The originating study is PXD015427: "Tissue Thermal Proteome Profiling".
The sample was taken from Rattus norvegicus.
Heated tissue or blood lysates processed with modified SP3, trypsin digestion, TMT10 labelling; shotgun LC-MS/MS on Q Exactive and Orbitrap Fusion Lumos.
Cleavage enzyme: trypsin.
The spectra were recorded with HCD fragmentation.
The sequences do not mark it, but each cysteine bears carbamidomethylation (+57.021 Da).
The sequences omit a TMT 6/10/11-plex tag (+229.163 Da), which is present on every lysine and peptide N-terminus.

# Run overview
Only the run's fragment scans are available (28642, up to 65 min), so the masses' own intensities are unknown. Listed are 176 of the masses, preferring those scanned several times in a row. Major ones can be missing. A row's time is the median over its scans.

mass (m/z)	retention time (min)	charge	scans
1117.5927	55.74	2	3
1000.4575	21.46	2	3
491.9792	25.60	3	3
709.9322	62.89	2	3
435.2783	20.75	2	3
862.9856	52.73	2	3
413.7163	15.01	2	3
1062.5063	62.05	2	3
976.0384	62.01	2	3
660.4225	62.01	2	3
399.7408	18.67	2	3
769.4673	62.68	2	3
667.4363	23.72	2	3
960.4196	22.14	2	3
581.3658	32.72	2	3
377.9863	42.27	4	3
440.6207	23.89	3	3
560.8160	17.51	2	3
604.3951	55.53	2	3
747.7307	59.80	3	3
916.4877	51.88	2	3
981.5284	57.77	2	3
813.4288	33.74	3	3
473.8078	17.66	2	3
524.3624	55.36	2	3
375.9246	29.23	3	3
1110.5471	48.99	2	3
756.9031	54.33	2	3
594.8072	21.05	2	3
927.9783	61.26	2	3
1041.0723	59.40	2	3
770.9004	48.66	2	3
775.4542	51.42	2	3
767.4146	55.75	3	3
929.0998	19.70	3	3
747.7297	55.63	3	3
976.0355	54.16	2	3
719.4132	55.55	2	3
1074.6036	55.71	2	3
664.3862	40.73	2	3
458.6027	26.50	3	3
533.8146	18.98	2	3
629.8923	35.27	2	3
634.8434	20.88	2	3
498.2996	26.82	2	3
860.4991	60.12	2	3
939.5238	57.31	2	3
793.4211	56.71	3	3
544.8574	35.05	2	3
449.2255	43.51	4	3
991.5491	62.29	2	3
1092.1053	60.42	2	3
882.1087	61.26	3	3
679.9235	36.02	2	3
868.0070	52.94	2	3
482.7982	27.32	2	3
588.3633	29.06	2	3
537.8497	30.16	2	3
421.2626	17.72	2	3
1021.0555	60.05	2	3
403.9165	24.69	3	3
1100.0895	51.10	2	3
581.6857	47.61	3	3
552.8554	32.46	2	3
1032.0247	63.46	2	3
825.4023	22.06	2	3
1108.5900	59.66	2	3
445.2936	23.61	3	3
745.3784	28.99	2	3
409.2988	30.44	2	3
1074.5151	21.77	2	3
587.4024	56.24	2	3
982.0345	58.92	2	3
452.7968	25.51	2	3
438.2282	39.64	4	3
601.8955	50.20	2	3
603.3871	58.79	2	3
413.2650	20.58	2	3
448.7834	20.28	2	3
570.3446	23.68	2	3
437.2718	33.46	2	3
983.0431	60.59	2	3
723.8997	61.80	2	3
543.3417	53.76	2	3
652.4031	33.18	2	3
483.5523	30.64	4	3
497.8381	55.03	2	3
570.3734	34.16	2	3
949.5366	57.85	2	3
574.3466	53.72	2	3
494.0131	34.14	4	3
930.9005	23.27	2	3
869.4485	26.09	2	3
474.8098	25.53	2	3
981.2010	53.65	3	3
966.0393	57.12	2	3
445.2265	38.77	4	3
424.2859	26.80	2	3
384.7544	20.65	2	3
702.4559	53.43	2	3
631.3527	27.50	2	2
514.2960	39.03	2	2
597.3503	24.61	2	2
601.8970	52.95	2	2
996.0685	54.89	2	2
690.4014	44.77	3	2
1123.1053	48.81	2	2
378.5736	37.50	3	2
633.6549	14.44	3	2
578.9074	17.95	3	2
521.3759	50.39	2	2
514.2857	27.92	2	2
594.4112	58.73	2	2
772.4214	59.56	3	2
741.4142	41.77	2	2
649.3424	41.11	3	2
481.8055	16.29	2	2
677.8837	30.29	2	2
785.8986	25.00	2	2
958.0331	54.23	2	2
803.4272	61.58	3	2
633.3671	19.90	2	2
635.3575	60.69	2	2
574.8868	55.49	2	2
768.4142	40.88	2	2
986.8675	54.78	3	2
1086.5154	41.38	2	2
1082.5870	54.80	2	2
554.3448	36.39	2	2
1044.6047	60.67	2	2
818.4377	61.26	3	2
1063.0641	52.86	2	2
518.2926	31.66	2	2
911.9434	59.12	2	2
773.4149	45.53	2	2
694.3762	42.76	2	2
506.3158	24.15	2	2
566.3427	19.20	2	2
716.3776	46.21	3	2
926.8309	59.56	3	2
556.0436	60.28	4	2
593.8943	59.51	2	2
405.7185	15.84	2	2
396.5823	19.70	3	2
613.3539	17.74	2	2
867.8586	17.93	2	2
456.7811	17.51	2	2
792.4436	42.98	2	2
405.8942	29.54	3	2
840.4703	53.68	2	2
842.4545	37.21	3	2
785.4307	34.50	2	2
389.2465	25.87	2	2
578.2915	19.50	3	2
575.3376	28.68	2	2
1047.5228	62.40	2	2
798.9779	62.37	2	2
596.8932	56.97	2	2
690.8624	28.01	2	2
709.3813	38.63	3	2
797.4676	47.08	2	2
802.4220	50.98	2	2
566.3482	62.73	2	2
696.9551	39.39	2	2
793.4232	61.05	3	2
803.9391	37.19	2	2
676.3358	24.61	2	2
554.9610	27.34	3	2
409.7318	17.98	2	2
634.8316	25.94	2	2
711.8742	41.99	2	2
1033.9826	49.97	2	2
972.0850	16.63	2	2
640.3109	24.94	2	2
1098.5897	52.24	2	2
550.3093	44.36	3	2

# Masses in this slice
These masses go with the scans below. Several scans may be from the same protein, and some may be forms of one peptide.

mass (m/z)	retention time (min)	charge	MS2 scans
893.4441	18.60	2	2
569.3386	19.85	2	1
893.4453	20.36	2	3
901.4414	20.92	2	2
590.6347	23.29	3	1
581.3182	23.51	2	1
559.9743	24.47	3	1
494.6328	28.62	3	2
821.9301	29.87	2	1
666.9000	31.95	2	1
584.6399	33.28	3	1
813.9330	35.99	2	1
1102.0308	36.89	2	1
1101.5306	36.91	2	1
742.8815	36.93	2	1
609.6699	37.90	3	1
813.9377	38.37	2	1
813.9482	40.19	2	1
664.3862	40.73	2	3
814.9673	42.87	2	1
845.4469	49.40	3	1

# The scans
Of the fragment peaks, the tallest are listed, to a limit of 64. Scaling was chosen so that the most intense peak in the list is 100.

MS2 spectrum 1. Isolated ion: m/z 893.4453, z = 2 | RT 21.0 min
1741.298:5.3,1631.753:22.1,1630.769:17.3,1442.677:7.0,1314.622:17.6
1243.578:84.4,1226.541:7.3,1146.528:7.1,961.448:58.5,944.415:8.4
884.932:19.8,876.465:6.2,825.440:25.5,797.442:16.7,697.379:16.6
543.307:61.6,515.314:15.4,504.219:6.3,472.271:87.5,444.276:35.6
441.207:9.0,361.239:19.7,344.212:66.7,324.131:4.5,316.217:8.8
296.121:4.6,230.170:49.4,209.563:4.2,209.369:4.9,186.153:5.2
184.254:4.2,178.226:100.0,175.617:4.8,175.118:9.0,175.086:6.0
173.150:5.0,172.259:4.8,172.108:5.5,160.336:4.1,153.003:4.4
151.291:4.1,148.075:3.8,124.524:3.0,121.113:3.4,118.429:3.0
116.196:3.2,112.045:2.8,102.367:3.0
Putative IDs:
* NQAPGQPGASQW(+15.99)GSR | 0.35
* NQAPGQP(+15.99)GASQWGSR | 0.25
Positional isomers that this scan does not fully resolve.
Peak identities (top candidate): 175.118 y(1) +R; 961.448 y(9); 1146.528 y(11) +GQ; 1243.578 y(12) +P; 1314.622 y(13) +A; 1442.677 y(14) +Q; 344.212 b(1) +N; 472.271 b(2) +Q; 543.307 b(3) +A; 697.379 b(5) +PG; 825.440 b(6) +Q; 504.219 y(4)-17; 944.415 y(9)-17; 1226.541 y(12)-17; 316.217 a(1); 444.276 a(2); 515.314 a(3); 797.442 a(6); 884.932 p-17^2+; 441.207 internal PGASQ; 230.170 tag ion

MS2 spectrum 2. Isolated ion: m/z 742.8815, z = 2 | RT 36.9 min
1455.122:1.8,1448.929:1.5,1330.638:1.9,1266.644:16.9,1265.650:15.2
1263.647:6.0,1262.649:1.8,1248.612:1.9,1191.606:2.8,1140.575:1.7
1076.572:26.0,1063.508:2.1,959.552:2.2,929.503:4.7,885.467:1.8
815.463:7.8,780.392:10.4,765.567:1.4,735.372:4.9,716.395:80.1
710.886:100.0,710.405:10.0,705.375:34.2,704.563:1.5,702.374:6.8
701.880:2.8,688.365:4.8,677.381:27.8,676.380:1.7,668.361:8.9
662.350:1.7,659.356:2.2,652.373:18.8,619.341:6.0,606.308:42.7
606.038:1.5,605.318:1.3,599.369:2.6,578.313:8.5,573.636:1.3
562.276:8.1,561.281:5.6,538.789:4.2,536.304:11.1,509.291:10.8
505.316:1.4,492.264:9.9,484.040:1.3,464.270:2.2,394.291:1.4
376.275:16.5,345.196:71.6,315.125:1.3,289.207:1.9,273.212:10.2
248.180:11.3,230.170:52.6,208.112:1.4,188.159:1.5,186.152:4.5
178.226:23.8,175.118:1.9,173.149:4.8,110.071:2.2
Putative IDs:
* N(+0.98)FNVPM(+15.99)CK | 0.85
Peak identities: 376.275 y(1) +K; 536.304 y(2) +C; 780.392 y(4) +PM(+15.99); 1140.575 y(7) +FNV; 345.196 b(1) +N(+0.98); 492.264 b(2) +F; 606.308 b(3) +N; 705.375 b(4) +V; 619.341 y(3)-64; 716.395 y(4)-64; 815.463 y(5)-64; 929.503 y(6)-64; 1076.572 y(7)-64; 562.276 y(7)-17^2+; 885.467 b(6)-64; 464.270 a(2); 578.313 a(3); 677.381 a(4); 710.886 p-64^2+; 230.170 tag ion

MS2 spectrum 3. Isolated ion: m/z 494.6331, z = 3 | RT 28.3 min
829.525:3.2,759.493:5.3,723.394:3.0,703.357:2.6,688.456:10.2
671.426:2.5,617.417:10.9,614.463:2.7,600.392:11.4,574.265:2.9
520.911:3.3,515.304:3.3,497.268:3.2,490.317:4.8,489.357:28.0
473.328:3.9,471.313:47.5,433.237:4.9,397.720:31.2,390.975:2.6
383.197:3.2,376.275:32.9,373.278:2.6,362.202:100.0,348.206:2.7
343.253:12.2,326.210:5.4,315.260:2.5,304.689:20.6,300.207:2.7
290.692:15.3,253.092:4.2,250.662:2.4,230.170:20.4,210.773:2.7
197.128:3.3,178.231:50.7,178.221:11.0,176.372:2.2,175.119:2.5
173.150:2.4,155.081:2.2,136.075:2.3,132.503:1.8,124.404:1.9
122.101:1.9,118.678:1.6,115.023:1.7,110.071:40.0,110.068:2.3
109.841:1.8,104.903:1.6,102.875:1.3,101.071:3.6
Putative IDs:
* LQHDAAQLK | 0.99
Peak identities: 376.275 y(1) +K; 489.357 y(2) +L; 617.417 y(3) +Q; 688.456 y(4) +A; 759.493 y(5) +A; 343.253 b(1) +L; 471.313 b(2) +Q; 304.689 b(3)^2+ +H; 723.394 b(4) +D; 362.202 b(4)^2+; 397.720 b(5)^2+ +A; 433.237 b(6)^2+ +A; 497.268 b(7)^2+ +Q; 600.392 y(3)-17; 671.426 y(4)-17; 315.260 a(1); 253.092 internal HD; 101.071 imm. Q; 110.071 imm. H; 230.170 tag ion

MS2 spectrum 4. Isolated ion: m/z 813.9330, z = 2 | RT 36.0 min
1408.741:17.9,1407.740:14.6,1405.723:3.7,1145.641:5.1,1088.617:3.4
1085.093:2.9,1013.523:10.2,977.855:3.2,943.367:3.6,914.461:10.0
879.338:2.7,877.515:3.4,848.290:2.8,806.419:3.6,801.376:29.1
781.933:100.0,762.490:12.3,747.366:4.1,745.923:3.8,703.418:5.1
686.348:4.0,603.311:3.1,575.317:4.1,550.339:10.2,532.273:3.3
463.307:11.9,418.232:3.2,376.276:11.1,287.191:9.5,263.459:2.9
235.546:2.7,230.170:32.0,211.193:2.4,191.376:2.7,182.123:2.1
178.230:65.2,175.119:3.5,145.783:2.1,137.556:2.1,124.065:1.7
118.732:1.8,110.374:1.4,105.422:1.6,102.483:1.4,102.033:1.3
Putative IDs:
* GMGGAM(+15.99)DLVSSK | 0.99
Peak identities: 376.276 y(1) +K; 463.307 y(2) +S; 550.339 y(3) +S; 762.490 y(5) +LV; 877.515 y(6) +D; 287.191 b(1) +G; 418.232 b(2) +M; 532.273 b(4) +GG; 603.311 b(5) +A; 1088.617 y(9)-64; 1145.641 y(10)-64; 686.348 b(6)-64; 801.376 b(7)-64; 914.461 b(8)-64; 1013.523 b(9)-64; 575.317 a(5); 781.933 p-64^2+; 230.170 tag ion

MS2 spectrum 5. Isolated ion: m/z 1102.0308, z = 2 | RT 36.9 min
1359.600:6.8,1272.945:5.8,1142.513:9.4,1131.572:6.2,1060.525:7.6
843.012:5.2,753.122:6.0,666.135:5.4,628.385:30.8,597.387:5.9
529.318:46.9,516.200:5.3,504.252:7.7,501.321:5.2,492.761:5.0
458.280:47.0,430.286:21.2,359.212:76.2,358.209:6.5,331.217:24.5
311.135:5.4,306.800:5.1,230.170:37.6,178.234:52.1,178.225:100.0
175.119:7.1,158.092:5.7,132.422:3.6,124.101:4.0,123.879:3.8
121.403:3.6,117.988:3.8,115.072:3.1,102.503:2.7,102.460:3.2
Putative IDs:
* EVAVSESEAQFYEQNSR selected as M+1 | 0.99
Peak identities: 175.119 y(1) +R; 504.252 y(4) +QNS; 1142.513 y(9); 359.212 b(1) +E; 458.280 b(2) +V; 529.318 b(3) +A; 628.385 b(4) +V; 1060.525 b(8); 1131.572 b(9) +A; 158.092 y(1)-17; 331.217 a(1); 430.286 a(2); 501.321 a(3); 230.170 tag ion

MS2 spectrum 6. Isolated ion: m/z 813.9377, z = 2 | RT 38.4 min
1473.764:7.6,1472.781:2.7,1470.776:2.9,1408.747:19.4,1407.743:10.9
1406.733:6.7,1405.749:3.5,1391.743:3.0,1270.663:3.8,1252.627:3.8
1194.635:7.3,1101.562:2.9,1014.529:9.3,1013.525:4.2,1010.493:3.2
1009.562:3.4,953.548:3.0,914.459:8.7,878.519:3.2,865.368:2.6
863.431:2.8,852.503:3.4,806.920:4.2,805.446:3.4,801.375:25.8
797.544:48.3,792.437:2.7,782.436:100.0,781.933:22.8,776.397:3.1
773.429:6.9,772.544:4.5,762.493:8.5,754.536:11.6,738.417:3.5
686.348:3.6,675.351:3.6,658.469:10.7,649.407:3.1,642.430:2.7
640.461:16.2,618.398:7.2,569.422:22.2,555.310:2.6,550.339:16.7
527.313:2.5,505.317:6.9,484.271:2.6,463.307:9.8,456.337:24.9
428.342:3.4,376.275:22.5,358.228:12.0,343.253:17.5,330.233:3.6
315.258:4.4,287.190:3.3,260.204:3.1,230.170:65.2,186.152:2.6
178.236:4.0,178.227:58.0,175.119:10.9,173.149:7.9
The same precursor as scan 4, but 2 min later. Shared peaks include that scan's b(1), y(1), y(2), y(3) and y(5).
Putative IDs:
* GMGGAM(+15.99)DLVSSK | 0.70
* GM(+15.99)GGAMDLVSSK | 0.20
Positional isomers that this scan does not fully resolve.
Peak identities (top candidate): 376.275 y(1) +K; 463.307 y(2) +S; 550.339 y(3) +S; 649.407 y(4) +V; 762.493 y(5) +L; 287.190 b(1) +G; 865.368 b(7); 686.348 b(6)-64; 801.375 b(7)-64; 914.459 b(8)-64; 1013.525 b(9)-64; 781.933 p-64^2+; 230.170 tag ion

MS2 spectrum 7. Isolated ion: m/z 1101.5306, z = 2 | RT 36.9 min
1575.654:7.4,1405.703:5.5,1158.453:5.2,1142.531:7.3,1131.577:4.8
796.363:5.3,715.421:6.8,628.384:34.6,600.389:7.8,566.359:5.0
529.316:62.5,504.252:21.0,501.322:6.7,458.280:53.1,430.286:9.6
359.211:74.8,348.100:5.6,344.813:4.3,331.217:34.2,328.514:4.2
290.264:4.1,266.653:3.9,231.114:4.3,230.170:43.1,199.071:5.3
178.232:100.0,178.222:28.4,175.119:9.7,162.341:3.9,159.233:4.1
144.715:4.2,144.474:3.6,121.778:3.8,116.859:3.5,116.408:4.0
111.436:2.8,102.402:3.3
Putative IDs:
* EVAVSESEAQFYEQNSR | 0.99
Peak identities: 175.119 y(1) +R; 504.252 y(4) +QNS; 796.363 y(6) +YE; 1142.531 y(9) +AQF; 359.211 b(1) +E; 458.280 b(2) +V; 529.316 b(3) +A; 628.384 b(4) +V; 715.421 b(5) +S; 1131.577 b(9); 331.217 a(1); 430.286 a(2); 501.322 a(3); 600.389 a(4); 230.170 tag ion

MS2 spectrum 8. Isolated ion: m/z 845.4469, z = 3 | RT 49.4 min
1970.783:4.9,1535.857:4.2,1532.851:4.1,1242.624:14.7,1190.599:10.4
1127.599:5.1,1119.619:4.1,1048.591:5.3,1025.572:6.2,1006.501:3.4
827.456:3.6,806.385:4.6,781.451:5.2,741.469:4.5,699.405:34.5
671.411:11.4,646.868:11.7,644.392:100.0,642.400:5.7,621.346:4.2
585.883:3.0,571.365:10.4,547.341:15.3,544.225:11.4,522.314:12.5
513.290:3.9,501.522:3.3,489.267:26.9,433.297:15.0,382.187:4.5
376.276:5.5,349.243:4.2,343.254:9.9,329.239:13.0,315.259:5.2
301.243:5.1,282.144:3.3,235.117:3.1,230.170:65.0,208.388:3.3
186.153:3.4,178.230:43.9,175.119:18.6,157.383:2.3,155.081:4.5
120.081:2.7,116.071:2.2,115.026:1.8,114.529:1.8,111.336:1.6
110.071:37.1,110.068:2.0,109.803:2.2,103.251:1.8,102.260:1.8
Putative IDs:
* VCPLPTTEDPGLPFHPNGK | 0.90
Peak identities: 376.276 y(1) +K; 433.297 y(2) +G; 547.341 y(3) +N; 644.392 y(4) +P; 781.451 y(5) +H; 1025.572 y(7) +PF; 513.290 y(7)^2+; 646.868 y(10)^2+ +PGL; 329.239 b(1) +V; 489.267 b(2) +C; 699.405 b(4) +PL; 1127.599 b(8); 1242.624 b(9) +D; 301.243 a(1); 671.411 a(4); 155.081 internal PG; 235.117 internal HP; 382.187 internal PFH; 544.225 internal PTTED; 110.071 imm. H; 120.081 imm. F; 230.170 tag ion
Apparently also in the isolation window: ILDAVVAQEPLHR/2 at m/z 845.50, with 175.119 y(1); 522.314 y(4); 571.365 b(3); 642.400 b(4); 741.469 b(5); 1048.591 y(9); 1119.619 y(10)

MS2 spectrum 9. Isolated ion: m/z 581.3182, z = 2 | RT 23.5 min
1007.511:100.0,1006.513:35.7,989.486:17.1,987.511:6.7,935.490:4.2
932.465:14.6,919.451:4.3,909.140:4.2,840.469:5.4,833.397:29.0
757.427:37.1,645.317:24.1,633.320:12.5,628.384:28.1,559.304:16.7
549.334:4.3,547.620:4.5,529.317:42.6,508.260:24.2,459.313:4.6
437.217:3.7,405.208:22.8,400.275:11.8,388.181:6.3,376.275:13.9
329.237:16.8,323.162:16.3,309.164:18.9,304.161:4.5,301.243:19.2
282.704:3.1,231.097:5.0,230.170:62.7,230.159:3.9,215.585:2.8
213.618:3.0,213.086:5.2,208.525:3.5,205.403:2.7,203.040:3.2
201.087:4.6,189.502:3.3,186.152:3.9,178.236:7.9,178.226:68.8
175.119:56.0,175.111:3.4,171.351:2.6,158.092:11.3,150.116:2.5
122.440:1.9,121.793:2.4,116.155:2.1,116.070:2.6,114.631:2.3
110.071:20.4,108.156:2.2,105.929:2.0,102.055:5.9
Putative IDs:
* VAEVETER | 0.99
Peak identities: 175.119 y(1) +R; 304.161 y(2) +E; 405.208 y(3) +T; 633.320 y(5) +VE; 833.397 y(7) +AE; 329.237 b(1) +V; 400.275 b(2) +A; 529.317 b(3) +E; 628.384 b(4) +V; 757.427 b(5) +E; 987.511 b(7) +TE; 158.092 y(1)-17; 388.181 y(3)-17; 840.469 b(6)-18; 301.243 a(1); 102.055 imm. E; 230.170 tag ion

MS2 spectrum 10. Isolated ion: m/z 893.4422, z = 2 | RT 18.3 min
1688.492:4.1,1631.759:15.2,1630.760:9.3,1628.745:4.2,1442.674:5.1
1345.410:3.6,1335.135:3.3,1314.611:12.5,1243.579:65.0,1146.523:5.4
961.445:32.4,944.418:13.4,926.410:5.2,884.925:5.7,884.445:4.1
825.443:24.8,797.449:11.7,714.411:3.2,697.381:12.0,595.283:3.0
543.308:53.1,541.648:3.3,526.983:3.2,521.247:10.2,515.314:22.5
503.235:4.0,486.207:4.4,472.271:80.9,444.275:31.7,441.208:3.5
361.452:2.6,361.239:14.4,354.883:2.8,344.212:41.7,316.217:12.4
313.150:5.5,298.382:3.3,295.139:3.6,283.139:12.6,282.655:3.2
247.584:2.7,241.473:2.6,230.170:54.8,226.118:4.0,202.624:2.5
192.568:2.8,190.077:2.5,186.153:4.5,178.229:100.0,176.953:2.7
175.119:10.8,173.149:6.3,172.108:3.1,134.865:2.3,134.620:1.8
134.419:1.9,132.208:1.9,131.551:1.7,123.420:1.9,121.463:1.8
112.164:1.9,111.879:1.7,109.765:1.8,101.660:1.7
Putative IDs:
* NQAPGQPGASQW(+15.99)GSR | 0.65
* NQAPGQP(+15.99)GASQWGSR | 0.05
Positional isomers that this scan does not fully resolve.
Peak identities (top candidate): 175.119 y(1) +R; 521.247 y(4) +W(+15.99)GS; 961.445 y(9); 1146.523 y(11) +GQ; 1243.579 y(12) +P; 1314.611 y(13) +A; 1442.674 y(14) +Q; 344.212 b(1) +N; 472.271 b(2) +Q; 543.308 b(3) +A; 697.381 b(5) +PG; 825.443 b(6) +Q; 503.235 y(4)-18; 944.418 y(9)-17; 316.217 a(1); 444.275 a(2); 515.314 a(3); 797.449 a(6); 884.445 p-18^2+; 884.925 p-17^2+; 226.118 internal QP; 283.139 internal PGQ; 313.150 internal PGAS; 441.208 internal PGASQ; 230.170 tag ion

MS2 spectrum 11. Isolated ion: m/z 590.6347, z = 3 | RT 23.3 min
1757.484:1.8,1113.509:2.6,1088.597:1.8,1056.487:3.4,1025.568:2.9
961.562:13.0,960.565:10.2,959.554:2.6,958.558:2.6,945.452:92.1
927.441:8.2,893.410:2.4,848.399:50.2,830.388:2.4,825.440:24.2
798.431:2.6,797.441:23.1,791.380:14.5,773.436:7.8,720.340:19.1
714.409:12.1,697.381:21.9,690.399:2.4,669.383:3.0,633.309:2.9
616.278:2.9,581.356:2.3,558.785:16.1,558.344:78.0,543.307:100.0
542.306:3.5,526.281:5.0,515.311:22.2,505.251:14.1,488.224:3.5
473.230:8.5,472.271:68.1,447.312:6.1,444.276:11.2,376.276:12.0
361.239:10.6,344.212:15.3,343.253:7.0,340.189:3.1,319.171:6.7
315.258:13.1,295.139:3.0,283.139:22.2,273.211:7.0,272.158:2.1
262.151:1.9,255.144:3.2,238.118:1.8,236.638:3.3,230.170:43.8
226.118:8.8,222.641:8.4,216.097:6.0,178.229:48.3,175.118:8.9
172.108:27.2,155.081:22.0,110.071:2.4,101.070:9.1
Putative IDs:
* NQAPGQPGASQWGSR | 0.99
Peak identities: 175.118 y(1) +R; 262.151 y(2) +S; 319.171 y(3) +G; 505.251 y(4) +W; 633.309 y(5) +Q; 720.340 y(6) +S; 791.380 y(7) +A; 848.399 y(8) +G; 945.452 y(9) +P; 473.230 y(9)^2+; 344.212 b(1) +N; 472.271 b(2) +Q; 543.307 b(3) +A; 697.381 b(5) +PG; 825.440 b(6) +Q; 488.224 y(4)-17; 616.278 y(5)-17; 830.388 y(8)-18; 927.441 y(9)-18; 1056.487 y(10)-17; 1113.509 y(11)-17; 526.281 b(3)-17; 444.276 a(2); 515.311 a(3); 669.383 a(5); 797.441 a(6); 155.081 internal PG; 216.097 internal SQ; 226.118 internal QP; 283.139 internal PGQ; 101.070 imm. Q; 230.170 tag ion

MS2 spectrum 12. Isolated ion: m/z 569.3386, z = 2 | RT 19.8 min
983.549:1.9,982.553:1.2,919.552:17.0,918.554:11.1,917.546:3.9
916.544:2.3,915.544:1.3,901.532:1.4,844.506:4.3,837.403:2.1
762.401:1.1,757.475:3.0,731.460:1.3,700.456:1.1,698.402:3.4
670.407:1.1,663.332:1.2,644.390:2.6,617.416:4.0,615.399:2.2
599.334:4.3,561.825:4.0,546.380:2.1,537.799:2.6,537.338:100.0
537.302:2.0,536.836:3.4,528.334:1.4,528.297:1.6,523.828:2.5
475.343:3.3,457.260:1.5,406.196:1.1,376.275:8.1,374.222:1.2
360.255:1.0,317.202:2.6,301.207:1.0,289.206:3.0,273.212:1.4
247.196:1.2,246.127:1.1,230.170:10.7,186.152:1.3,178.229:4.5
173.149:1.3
Putative IDs:
* SGM(+15.99)AAVK | 0.90
Peak identities: 376.275 y(1) +K; 475.343 y(2) +V; 546.380 y(3) +A; 617.416 y(4) +A; 317.202 b(1) +S; 374.222 b(2) +G; 663.332 b(5) +M(+15.99)AA; 762.401 b(6) +V; 700.456 y(5)-64; 757.475 y(6)-64; 457.260 b(3)-64; 528.297 b(4)-64; 599.334 b(5)-64; 698.402 b(6)-64; 289.206 a(1); 537.338 p-64^2+; 230.170 tag ion

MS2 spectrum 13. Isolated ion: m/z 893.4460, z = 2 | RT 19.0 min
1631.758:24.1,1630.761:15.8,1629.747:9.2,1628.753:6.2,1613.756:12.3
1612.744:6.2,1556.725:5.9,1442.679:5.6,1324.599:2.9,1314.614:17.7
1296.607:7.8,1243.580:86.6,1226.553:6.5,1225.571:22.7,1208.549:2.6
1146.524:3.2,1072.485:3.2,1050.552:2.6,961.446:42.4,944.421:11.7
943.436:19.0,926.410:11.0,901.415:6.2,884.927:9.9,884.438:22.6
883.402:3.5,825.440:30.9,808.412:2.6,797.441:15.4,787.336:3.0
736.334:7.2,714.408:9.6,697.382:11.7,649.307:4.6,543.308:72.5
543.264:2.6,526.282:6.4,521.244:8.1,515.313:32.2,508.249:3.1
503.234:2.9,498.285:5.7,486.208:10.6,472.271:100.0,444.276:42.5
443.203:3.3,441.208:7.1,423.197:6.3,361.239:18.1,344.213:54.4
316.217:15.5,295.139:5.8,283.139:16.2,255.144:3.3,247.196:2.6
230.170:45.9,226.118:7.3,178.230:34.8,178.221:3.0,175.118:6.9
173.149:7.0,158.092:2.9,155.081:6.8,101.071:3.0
Compared with scan 11, the neutral mass is about 16.00 Da heavier. Shared peaks include scan 11's b(1), b(2), b(3), b(5), b(6) and y(1). Shifted by that mass: that scan's y(4) to 521.244, y(5) to 649.307, y(6) to 736.334, y(9) to 961.446.
Putative IDs:
* NQAPGQPGASQW(+15.99)GSR | 0.70
Peak identities: 175.118 y(1) +R; 521.244 y(4) +W(+15.99)GS; 649.307 y(5) +Q; 736.334 y(6) +S; 961.446 y(9) +PGA; 1146.524 y(11) +GQ; 1243.580 y(12) +P; 1314.614 y(13) +A; 1442.679 y(14) +Q; 344.213 b(1) +N; 472.271 b(2) +Q; 543.308 b(3) +A; 697.382 b(5) +PG; 825.440 b(6) +Q; 1050.552 b(9) +PGA; 158.092 y(1)-17; 503.234 y(4)-18; 943.436 y(9)-18; 944.421 y(9)-17; 1072.485 y(10)-17; 1225.571 y(12)-18; 1226.553 y(12)-17; 1296.607 y(13)-18; 526.282 b(3)-17; 808.412 b(6)-17; 316.217 a(1); 444.276 a(2); 515.313 a(3); 797.441 a(6); 884.438 p-18^2+; 884.927 p-17^2+; 155.081 internal PG; 226.118 internal QP; 283.139 internal PGQ; 441.208 internal PGASQ; 508.249 internal PGQPGA; 101.071 imm. Q; 230.170 tag ion

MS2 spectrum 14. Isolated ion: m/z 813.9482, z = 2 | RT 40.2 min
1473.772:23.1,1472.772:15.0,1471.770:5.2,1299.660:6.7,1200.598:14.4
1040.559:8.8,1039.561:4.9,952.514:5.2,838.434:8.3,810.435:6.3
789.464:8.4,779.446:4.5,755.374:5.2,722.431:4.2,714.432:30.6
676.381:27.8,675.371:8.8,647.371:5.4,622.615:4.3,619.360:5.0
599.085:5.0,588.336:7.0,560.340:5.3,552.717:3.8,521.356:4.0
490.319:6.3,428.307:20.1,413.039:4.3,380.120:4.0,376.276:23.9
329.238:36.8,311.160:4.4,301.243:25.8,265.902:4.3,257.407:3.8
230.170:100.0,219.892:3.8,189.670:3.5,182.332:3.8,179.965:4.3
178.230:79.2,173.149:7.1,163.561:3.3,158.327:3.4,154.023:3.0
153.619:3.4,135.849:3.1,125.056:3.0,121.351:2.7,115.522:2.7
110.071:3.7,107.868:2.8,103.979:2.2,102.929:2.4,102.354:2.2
Putative IDs:
* VVCSYLGENK | 0.99
Peak identities: 376.276 y(1) +K; 490.319 y(2) +N; 619.360 y(3) +E; 676.381 y(4) +G; 789.464 y(5) +L; 1039.561 y(7) +SY; 329.238 b(1) +V; 428.307 b(2) +V; 588.336 b(3) +C; 675.371 b(4) +S; 838.434 b(5) +Y; 301.243 a(1); 560.340 a(3); 647.371 a(4); 810.435 a(5); 230.170 tag ion

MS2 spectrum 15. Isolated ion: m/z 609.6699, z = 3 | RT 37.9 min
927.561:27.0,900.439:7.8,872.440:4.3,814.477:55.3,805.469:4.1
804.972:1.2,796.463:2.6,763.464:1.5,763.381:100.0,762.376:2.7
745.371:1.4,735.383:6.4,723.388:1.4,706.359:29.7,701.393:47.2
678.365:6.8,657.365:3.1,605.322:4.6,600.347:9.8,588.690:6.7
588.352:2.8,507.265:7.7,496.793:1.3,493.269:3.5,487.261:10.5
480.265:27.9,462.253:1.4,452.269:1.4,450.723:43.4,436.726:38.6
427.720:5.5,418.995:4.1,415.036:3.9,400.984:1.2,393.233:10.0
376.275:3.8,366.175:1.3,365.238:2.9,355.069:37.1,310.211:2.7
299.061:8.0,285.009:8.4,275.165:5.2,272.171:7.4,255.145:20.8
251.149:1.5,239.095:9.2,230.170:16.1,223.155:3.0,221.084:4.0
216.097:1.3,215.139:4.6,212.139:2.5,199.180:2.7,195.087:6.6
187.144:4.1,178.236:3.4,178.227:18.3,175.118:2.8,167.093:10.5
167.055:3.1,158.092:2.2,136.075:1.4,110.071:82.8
Putative IDs:
* YSPEGHLITLSQPR | 0.99
Peak identities: 175.118 y(1) +R; 272.171 y(2) +P; 487.261 y(4) +SQ; 600.347 y(5) +L; 701.393 y(6) +T; 814.477 y(7) +I; 927.561 y(8) +L; 393.233 b(1) +Y; 480.265 b(2) +S; 706.359 b(4) +PE; 763.381 b(5) +G; 900.439 b(6) +H; 450.723 b(6)^2+; 507.265 b(7)^2+ +L; 158.092 y(1)-17; 255.145 y(2)-17; 796.463 y(7)-18; 462.253 b(2)-18; 745.371 b(5)-18; 605.322 b(9)-18^2+; 365.238 a(1); 452.269 a(2); 678.365 a(4); 735.383 a(5); 872.440 a(6); 167.093 internal GH-28; 187.144 internal IT-28; 195.087 internal GH; 215.139 internal IT; 216.097 internal SQ; 223.155 internal HL-28; 251.149 internal HL; 110.071 imm. H; 136.075 imm. Y; 230.170 tag ion

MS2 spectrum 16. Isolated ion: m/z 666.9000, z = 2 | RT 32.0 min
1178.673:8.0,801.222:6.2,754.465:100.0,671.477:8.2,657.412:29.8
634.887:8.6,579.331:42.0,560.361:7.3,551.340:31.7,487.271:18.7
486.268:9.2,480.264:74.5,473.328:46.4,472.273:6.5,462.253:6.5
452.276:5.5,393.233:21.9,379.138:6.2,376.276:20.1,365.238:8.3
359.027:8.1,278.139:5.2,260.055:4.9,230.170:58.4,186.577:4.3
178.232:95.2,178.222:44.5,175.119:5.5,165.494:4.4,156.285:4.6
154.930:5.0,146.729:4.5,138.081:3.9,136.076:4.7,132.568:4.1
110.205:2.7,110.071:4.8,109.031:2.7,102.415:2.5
Putative IDs:
* YSVPPSPK | 0.99
Peak identities: 376.276 y(1) +K; 473.328 y(2) +P; 560.361 y(3) +S; 657.412 y(4) +P; 754.465 y(5) +P; 393.233 b(1) +Y; 480.264 b(2) +S; 579.331 b(3) +V; 462.253 b(2)-18; 365.238 a(1); 551.340 a(3); 136.076 imm. Y; 230.170 tag ion

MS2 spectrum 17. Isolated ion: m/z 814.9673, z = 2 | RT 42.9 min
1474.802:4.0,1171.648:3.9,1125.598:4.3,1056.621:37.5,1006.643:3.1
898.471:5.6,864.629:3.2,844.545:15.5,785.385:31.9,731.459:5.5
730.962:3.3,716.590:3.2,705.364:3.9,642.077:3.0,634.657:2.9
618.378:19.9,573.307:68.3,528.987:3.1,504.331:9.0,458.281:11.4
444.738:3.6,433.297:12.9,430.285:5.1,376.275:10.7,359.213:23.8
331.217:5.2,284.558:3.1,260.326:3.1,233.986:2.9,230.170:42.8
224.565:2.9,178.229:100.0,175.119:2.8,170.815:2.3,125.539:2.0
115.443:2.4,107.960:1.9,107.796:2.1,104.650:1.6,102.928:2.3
Putative IDs:
* EVDPDIINAGK | 0.99
Peak identities: 376.275 y(1) +K; 433.297 y(2) +G; 504.331 y(3) +A; 618.378 y(4) +N; 731.459 y(5) +I; 844.545 y(6) +I; 1056.621 y(8) +PD; 1171.648 y(9) +D; 359.213 b(1) +E; 458.281 b(2) +V; 573.307 b(3) +D; 785.385 b(5) +PD; 898.471 b(6) +I; 1125.598 b(8) +IN; 331.217 a(1); 430.285 a(2); 230.170 tag ion

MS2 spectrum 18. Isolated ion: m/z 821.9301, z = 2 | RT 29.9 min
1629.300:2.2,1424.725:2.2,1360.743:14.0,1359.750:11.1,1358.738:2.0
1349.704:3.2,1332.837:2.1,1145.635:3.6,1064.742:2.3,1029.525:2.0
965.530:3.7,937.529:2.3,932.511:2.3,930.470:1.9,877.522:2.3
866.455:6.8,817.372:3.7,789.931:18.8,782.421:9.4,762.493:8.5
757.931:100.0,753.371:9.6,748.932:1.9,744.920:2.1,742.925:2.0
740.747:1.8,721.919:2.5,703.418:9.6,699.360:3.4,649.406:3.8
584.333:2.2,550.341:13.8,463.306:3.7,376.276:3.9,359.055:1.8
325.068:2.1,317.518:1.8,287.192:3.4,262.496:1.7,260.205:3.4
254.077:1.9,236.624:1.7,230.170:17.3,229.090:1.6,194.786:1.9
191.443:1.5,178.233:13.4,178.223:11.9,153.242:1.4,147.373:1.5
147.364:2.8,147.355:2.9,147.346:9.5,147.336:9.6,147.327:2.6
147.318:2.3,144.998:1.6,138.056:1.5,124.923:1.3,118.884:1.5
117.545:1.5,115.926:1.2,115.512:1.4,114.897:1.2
Against scan 4, the neutral mass is about 15.99 Da heavier. Recurring here: scan 4's b(1), y(1), y(2), y(3), y(5) and y(6).
Putative IDs:
* GM(+15.99)GGAM(+15.99)DLVSSK | 0.90
Peak identities: 376.276 y(1) +K; 463.306 y(2) +S; 550.341 y(3) +S; 649.406 y(4) +V; 762.493 y(5) +L; 877.522 y(6) +D; 287.192 b(1) +G; 1145.635 y(10)-64; 817.372 b(7)-64; 1029.525 b(9)-64; 789.931 p-64^2+; 230.170 tag ion

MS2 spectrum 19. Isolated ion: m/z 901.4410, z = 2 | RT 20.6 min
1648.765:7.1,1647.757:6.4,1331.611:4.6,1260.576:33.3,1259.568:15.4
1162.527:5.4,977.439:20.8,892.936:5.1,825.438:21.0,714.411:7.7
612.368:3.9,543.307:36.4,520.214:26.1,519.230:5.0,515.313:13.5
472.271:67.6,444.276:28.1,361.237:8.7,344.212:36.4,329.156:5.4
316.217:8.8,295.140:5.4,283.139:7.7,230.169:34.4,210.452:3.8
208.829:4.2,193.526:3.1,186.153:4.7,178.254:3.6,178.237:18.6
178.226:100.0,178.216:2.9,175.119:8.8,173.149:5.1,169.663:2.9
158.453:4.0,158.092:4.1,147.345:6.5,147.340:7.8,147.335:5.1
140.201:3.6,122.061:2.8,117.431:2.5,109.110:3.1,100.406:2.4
Putative IDs:
* NQAPGQPGASQW(+31.99)GSR | 0.35
Peak identities: 175.119 y(1) +R; 977.439 y(9); 1162.527 y(11) +GQ; 1259.568 y(12) +P; 344.212 b(1) +N; 472.271 b(2) +Q; 543.307 b(3) +A; 825.438 b(6) +PGQ; 158.092 y(1)-17; 519.230 y(4)-18; 520.214 y(4)-17; 316.217 a(1); 444.276 a(2); 515.313 a(3); 892.936 p-17^2+; 283.139 internal PGQ; 230.169 tag ion

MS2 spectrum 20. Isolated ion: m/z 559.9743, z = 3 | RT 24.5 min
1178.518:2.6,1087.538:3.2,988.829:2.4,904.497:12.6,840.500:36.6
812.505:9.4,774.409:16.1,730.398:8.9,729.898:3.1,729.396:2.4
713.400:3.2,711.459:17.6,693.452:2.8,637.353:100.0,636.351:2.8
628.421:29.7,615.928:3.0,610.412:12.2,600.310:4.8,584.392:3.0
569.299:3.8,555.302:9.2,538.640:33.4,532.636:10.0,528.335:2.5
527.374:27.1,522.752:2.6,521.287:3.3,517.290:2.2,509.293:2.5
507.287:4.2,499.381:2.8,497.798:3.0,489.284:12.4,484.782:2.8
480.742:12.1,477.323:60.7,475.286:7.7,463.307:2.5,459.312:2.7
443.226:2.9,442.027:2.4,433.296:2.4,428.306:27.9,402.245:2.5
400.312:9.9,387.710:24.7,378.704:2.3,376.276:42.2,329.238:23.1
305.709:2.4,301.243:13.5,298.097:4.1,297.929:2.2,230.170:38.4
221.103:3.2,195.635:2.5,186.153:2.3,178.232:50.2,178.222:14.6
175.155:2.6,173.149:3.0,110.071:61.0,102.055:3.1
Putative IDs:
* VVVTM(+15.99)EHCTK | 0.99
Peak identities: 376.276 y(1) +K; 477.323 y(2) +T; 637.353 y(3) +C; 774.409 y(4) +H; 387.710 y(4)^2+; 329.238 b(1) +V; 428.306 b(2) +V; 527.374 b(3) +V; 628.421 b(4) +T; 904.497 b(6) +M(+15.99)E; 521.287 b(7)^2+ +H; 459.312 y(2)-18; 378.704 y(4)-18^2+; 443.226 y(5)-18^2+; 1087.538 y(7)-64; 610.412 b(4)-18; 711.459 b(5)-64; 840.500 b(6)-64; 301.243 a(1); 400.312 a(2); 499.381 a(3); 538.640 p-64^3+; 298.097 internal HC; 102.055 imm. E; 110.071 imm. H; 230.170 tag ion

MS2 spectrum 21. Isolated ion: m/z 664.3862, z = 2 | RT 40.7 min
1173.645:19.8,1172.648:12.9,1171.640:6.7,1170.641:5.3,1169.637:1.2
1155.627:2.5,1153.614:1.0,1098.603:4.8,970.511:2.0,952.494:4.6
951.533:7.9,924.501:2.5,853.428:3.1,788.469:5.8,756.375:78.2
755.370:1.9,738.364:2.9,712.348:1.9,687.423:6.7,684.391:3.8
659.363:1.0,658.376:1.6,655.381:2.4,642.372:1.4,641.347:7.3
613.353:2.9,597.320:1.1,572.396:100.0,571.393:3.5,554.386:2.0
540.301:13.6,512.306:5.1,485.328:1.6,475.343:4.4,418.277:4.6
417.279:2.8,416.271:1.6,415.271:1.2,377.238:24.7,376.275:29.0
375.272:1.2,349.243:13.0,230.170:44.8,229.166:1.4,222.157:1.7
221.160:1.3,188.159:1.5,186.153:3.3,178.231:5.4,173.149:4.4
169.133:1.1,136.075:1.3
Putative IDs:
* FYTDPVK | 0.99
Peak identities: 376.275 y(1) +K; 475.343 y(2) +V; 572.396 y(3) +P; 687.423 y(4) +D; 788.469 y(5) +T; 951.533 y(6) +Y; 377.238 b(1) +F; 540.301 b(2) +Y; 641.347 b(3) +T; 756.375 b(4) +D; 853.428 b(5) +P; 952.494 b(6) +V; 554.386 y(3)-18; 738.364 b(4)-18; 349.243 a(1); 512.306 a(2); 613.353 a(3); 924.501 a(6); 655.381 p-18^2+; 136.075 imm. Y; 230.170 tag ion

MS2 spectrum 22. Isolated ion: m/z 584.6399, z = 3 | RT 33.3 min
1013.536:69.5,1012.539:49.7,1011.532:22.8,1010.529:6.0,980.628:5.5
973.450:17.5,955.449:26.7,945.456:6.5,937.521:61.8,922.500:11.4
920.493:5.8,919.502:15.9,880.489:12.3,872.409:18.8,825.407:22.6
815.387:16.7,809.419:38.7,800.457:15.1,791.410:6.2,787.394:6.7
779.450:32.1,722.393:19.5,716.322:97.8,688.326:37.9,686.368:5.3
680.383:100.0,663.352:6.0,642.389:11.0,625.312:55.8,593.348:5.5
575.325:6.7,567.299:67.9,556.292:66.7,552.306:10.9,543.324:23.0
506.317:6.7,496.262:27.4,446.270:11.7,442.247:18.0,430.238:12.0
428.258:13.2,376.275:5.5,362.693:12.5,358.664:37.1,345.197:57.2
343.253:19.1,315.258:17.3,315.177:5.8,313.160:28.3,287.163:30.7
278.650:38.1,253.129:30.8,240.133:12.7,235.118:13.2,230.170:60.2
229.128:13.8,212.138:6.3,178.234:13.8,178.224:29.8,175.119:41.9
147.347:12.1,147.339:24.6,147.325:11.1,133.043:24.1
Putative IDs:
* DPNCVGTVLASRPH | 0.99
Peak identities: 253.129 y(2) +PH; 496.262 y(4) +SR; 567.299 y(5) +A; 680.383 y(6) +L; 779.450 y(7) +V; 937.521 y(9) +GT; 345.197 b(1) +D; 442.247 b(2) +P; 556.292 b(3) +N; 716.322 b(4) +C; 815.387 b(5) +V; 872.409 b(6) +G; 973.450 b(7) +T; 235.118 y(2)-18; 663.352 y(6)-17; 919.502 y(9)-18; 920.493 y(9)-17; 955.449 b(7)-18; 688.326 a(4); 787.394 a(5); 315.177 internal ASR; 428.258 internal LASR; 133.043 imm. C(cam); 230.170 tag ion

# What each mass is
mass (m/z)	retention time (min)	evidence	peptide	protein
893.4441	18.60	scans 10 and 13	NQAPGQPGASQW(+15.99)GSR (uncertain)	Dazap1, if the peptide is right
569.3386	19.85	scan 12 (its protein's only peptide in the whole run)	SGM(+15.99)AAVK	Dnajc10 (rests on one peptide)
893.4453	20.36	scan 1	NQAPGQPGASQW(+15.99)GSR (only a guess)	Dazap1, if the peptide is right
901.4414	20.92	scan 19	NQAPGQPGASQW(+31.99)GSR (only a guess)	Dazap1, if the peptide is right
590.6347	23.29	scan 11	NQAPGQPGASQWGSR	Dazap1
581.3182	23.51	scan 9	VAEVETER	Exoc3l1
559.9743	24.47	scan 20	VVVTM(+15.99)EHCTK	Oxct2a
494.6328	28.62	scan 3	LQHDAAQLK	Exoc3l1
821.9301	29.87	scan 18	GM(+15.99)GGAM(+15.99)DLVSSK	Oxct2a
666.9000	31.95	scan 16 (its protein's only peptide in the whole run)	YSVPPSPK	Probable isocitrate dehydrogenase [NAD] gamma 2, mitochondrial (Q4QQT5) (rests on one peptide)
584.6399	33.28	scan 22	DPNCVGTVLASRPH	Dazap1
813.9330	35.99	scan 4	GMGGAM(+15.99)DLVSSK	Oxct2a
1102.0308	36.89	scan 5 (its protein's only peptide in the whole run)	EVAVSESEAQFYEQNSR selected as M+1	Naglu (rests on one peptide)
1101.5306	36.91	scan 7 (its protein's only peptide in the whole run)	EVAVSESEAQFYEQNSR	Naglu (rests on one peptide)
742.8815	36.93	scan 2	N(+0.98)FNVPM(+15.99)CK	Oxct2a
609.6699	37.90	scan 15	YSPEGHLITLSQPR	Oxct2a
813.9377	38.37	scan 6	GMGGAM(+15.99)DLVSSK (site uncertain)	Oxct2a
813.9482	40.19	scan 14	VVCSYLGENK	Oxct2a
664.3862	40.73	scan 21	FYTDPVK	Oxct2a
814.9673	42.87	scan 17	EVDPDIINAGK	Oxct2a
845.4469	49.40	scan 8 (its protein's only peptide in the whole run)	VCPLPTTEDPGLPFHPNGK	RCG52346, isoform CRA_b (A6K128) (rests on one peptide)

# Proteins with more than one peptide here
- Scans 2, 4, 6, 14, 15, 17, 18, 20 and 21: 7 peptides of Succinyl-CoA:3-ketoacid coenzyme A transferase 2A, mitochondrial (Oxct2a, Q5XIJ9). These scans cover residues 42-48, 111-120, 174-187, 229-236, 356-366, 420-431 and 435-444 of its 520 residues.
- Scans 3 and 9: 2 peptides of Exocyst complex component 3-like 1 (Exoc3l1, A0ABK0L773). These scans cover residues 231-238 and 625-633 of its 743 residues.
- Scans 11 and 22: 2 peptides of DAZ-associated protein 1 (Dazap1, A0A8J8XF56). These scans cover residues 60-73 and 195-209 of its 406 residues. Scans 1, 10, 13 and 19 may belong here too.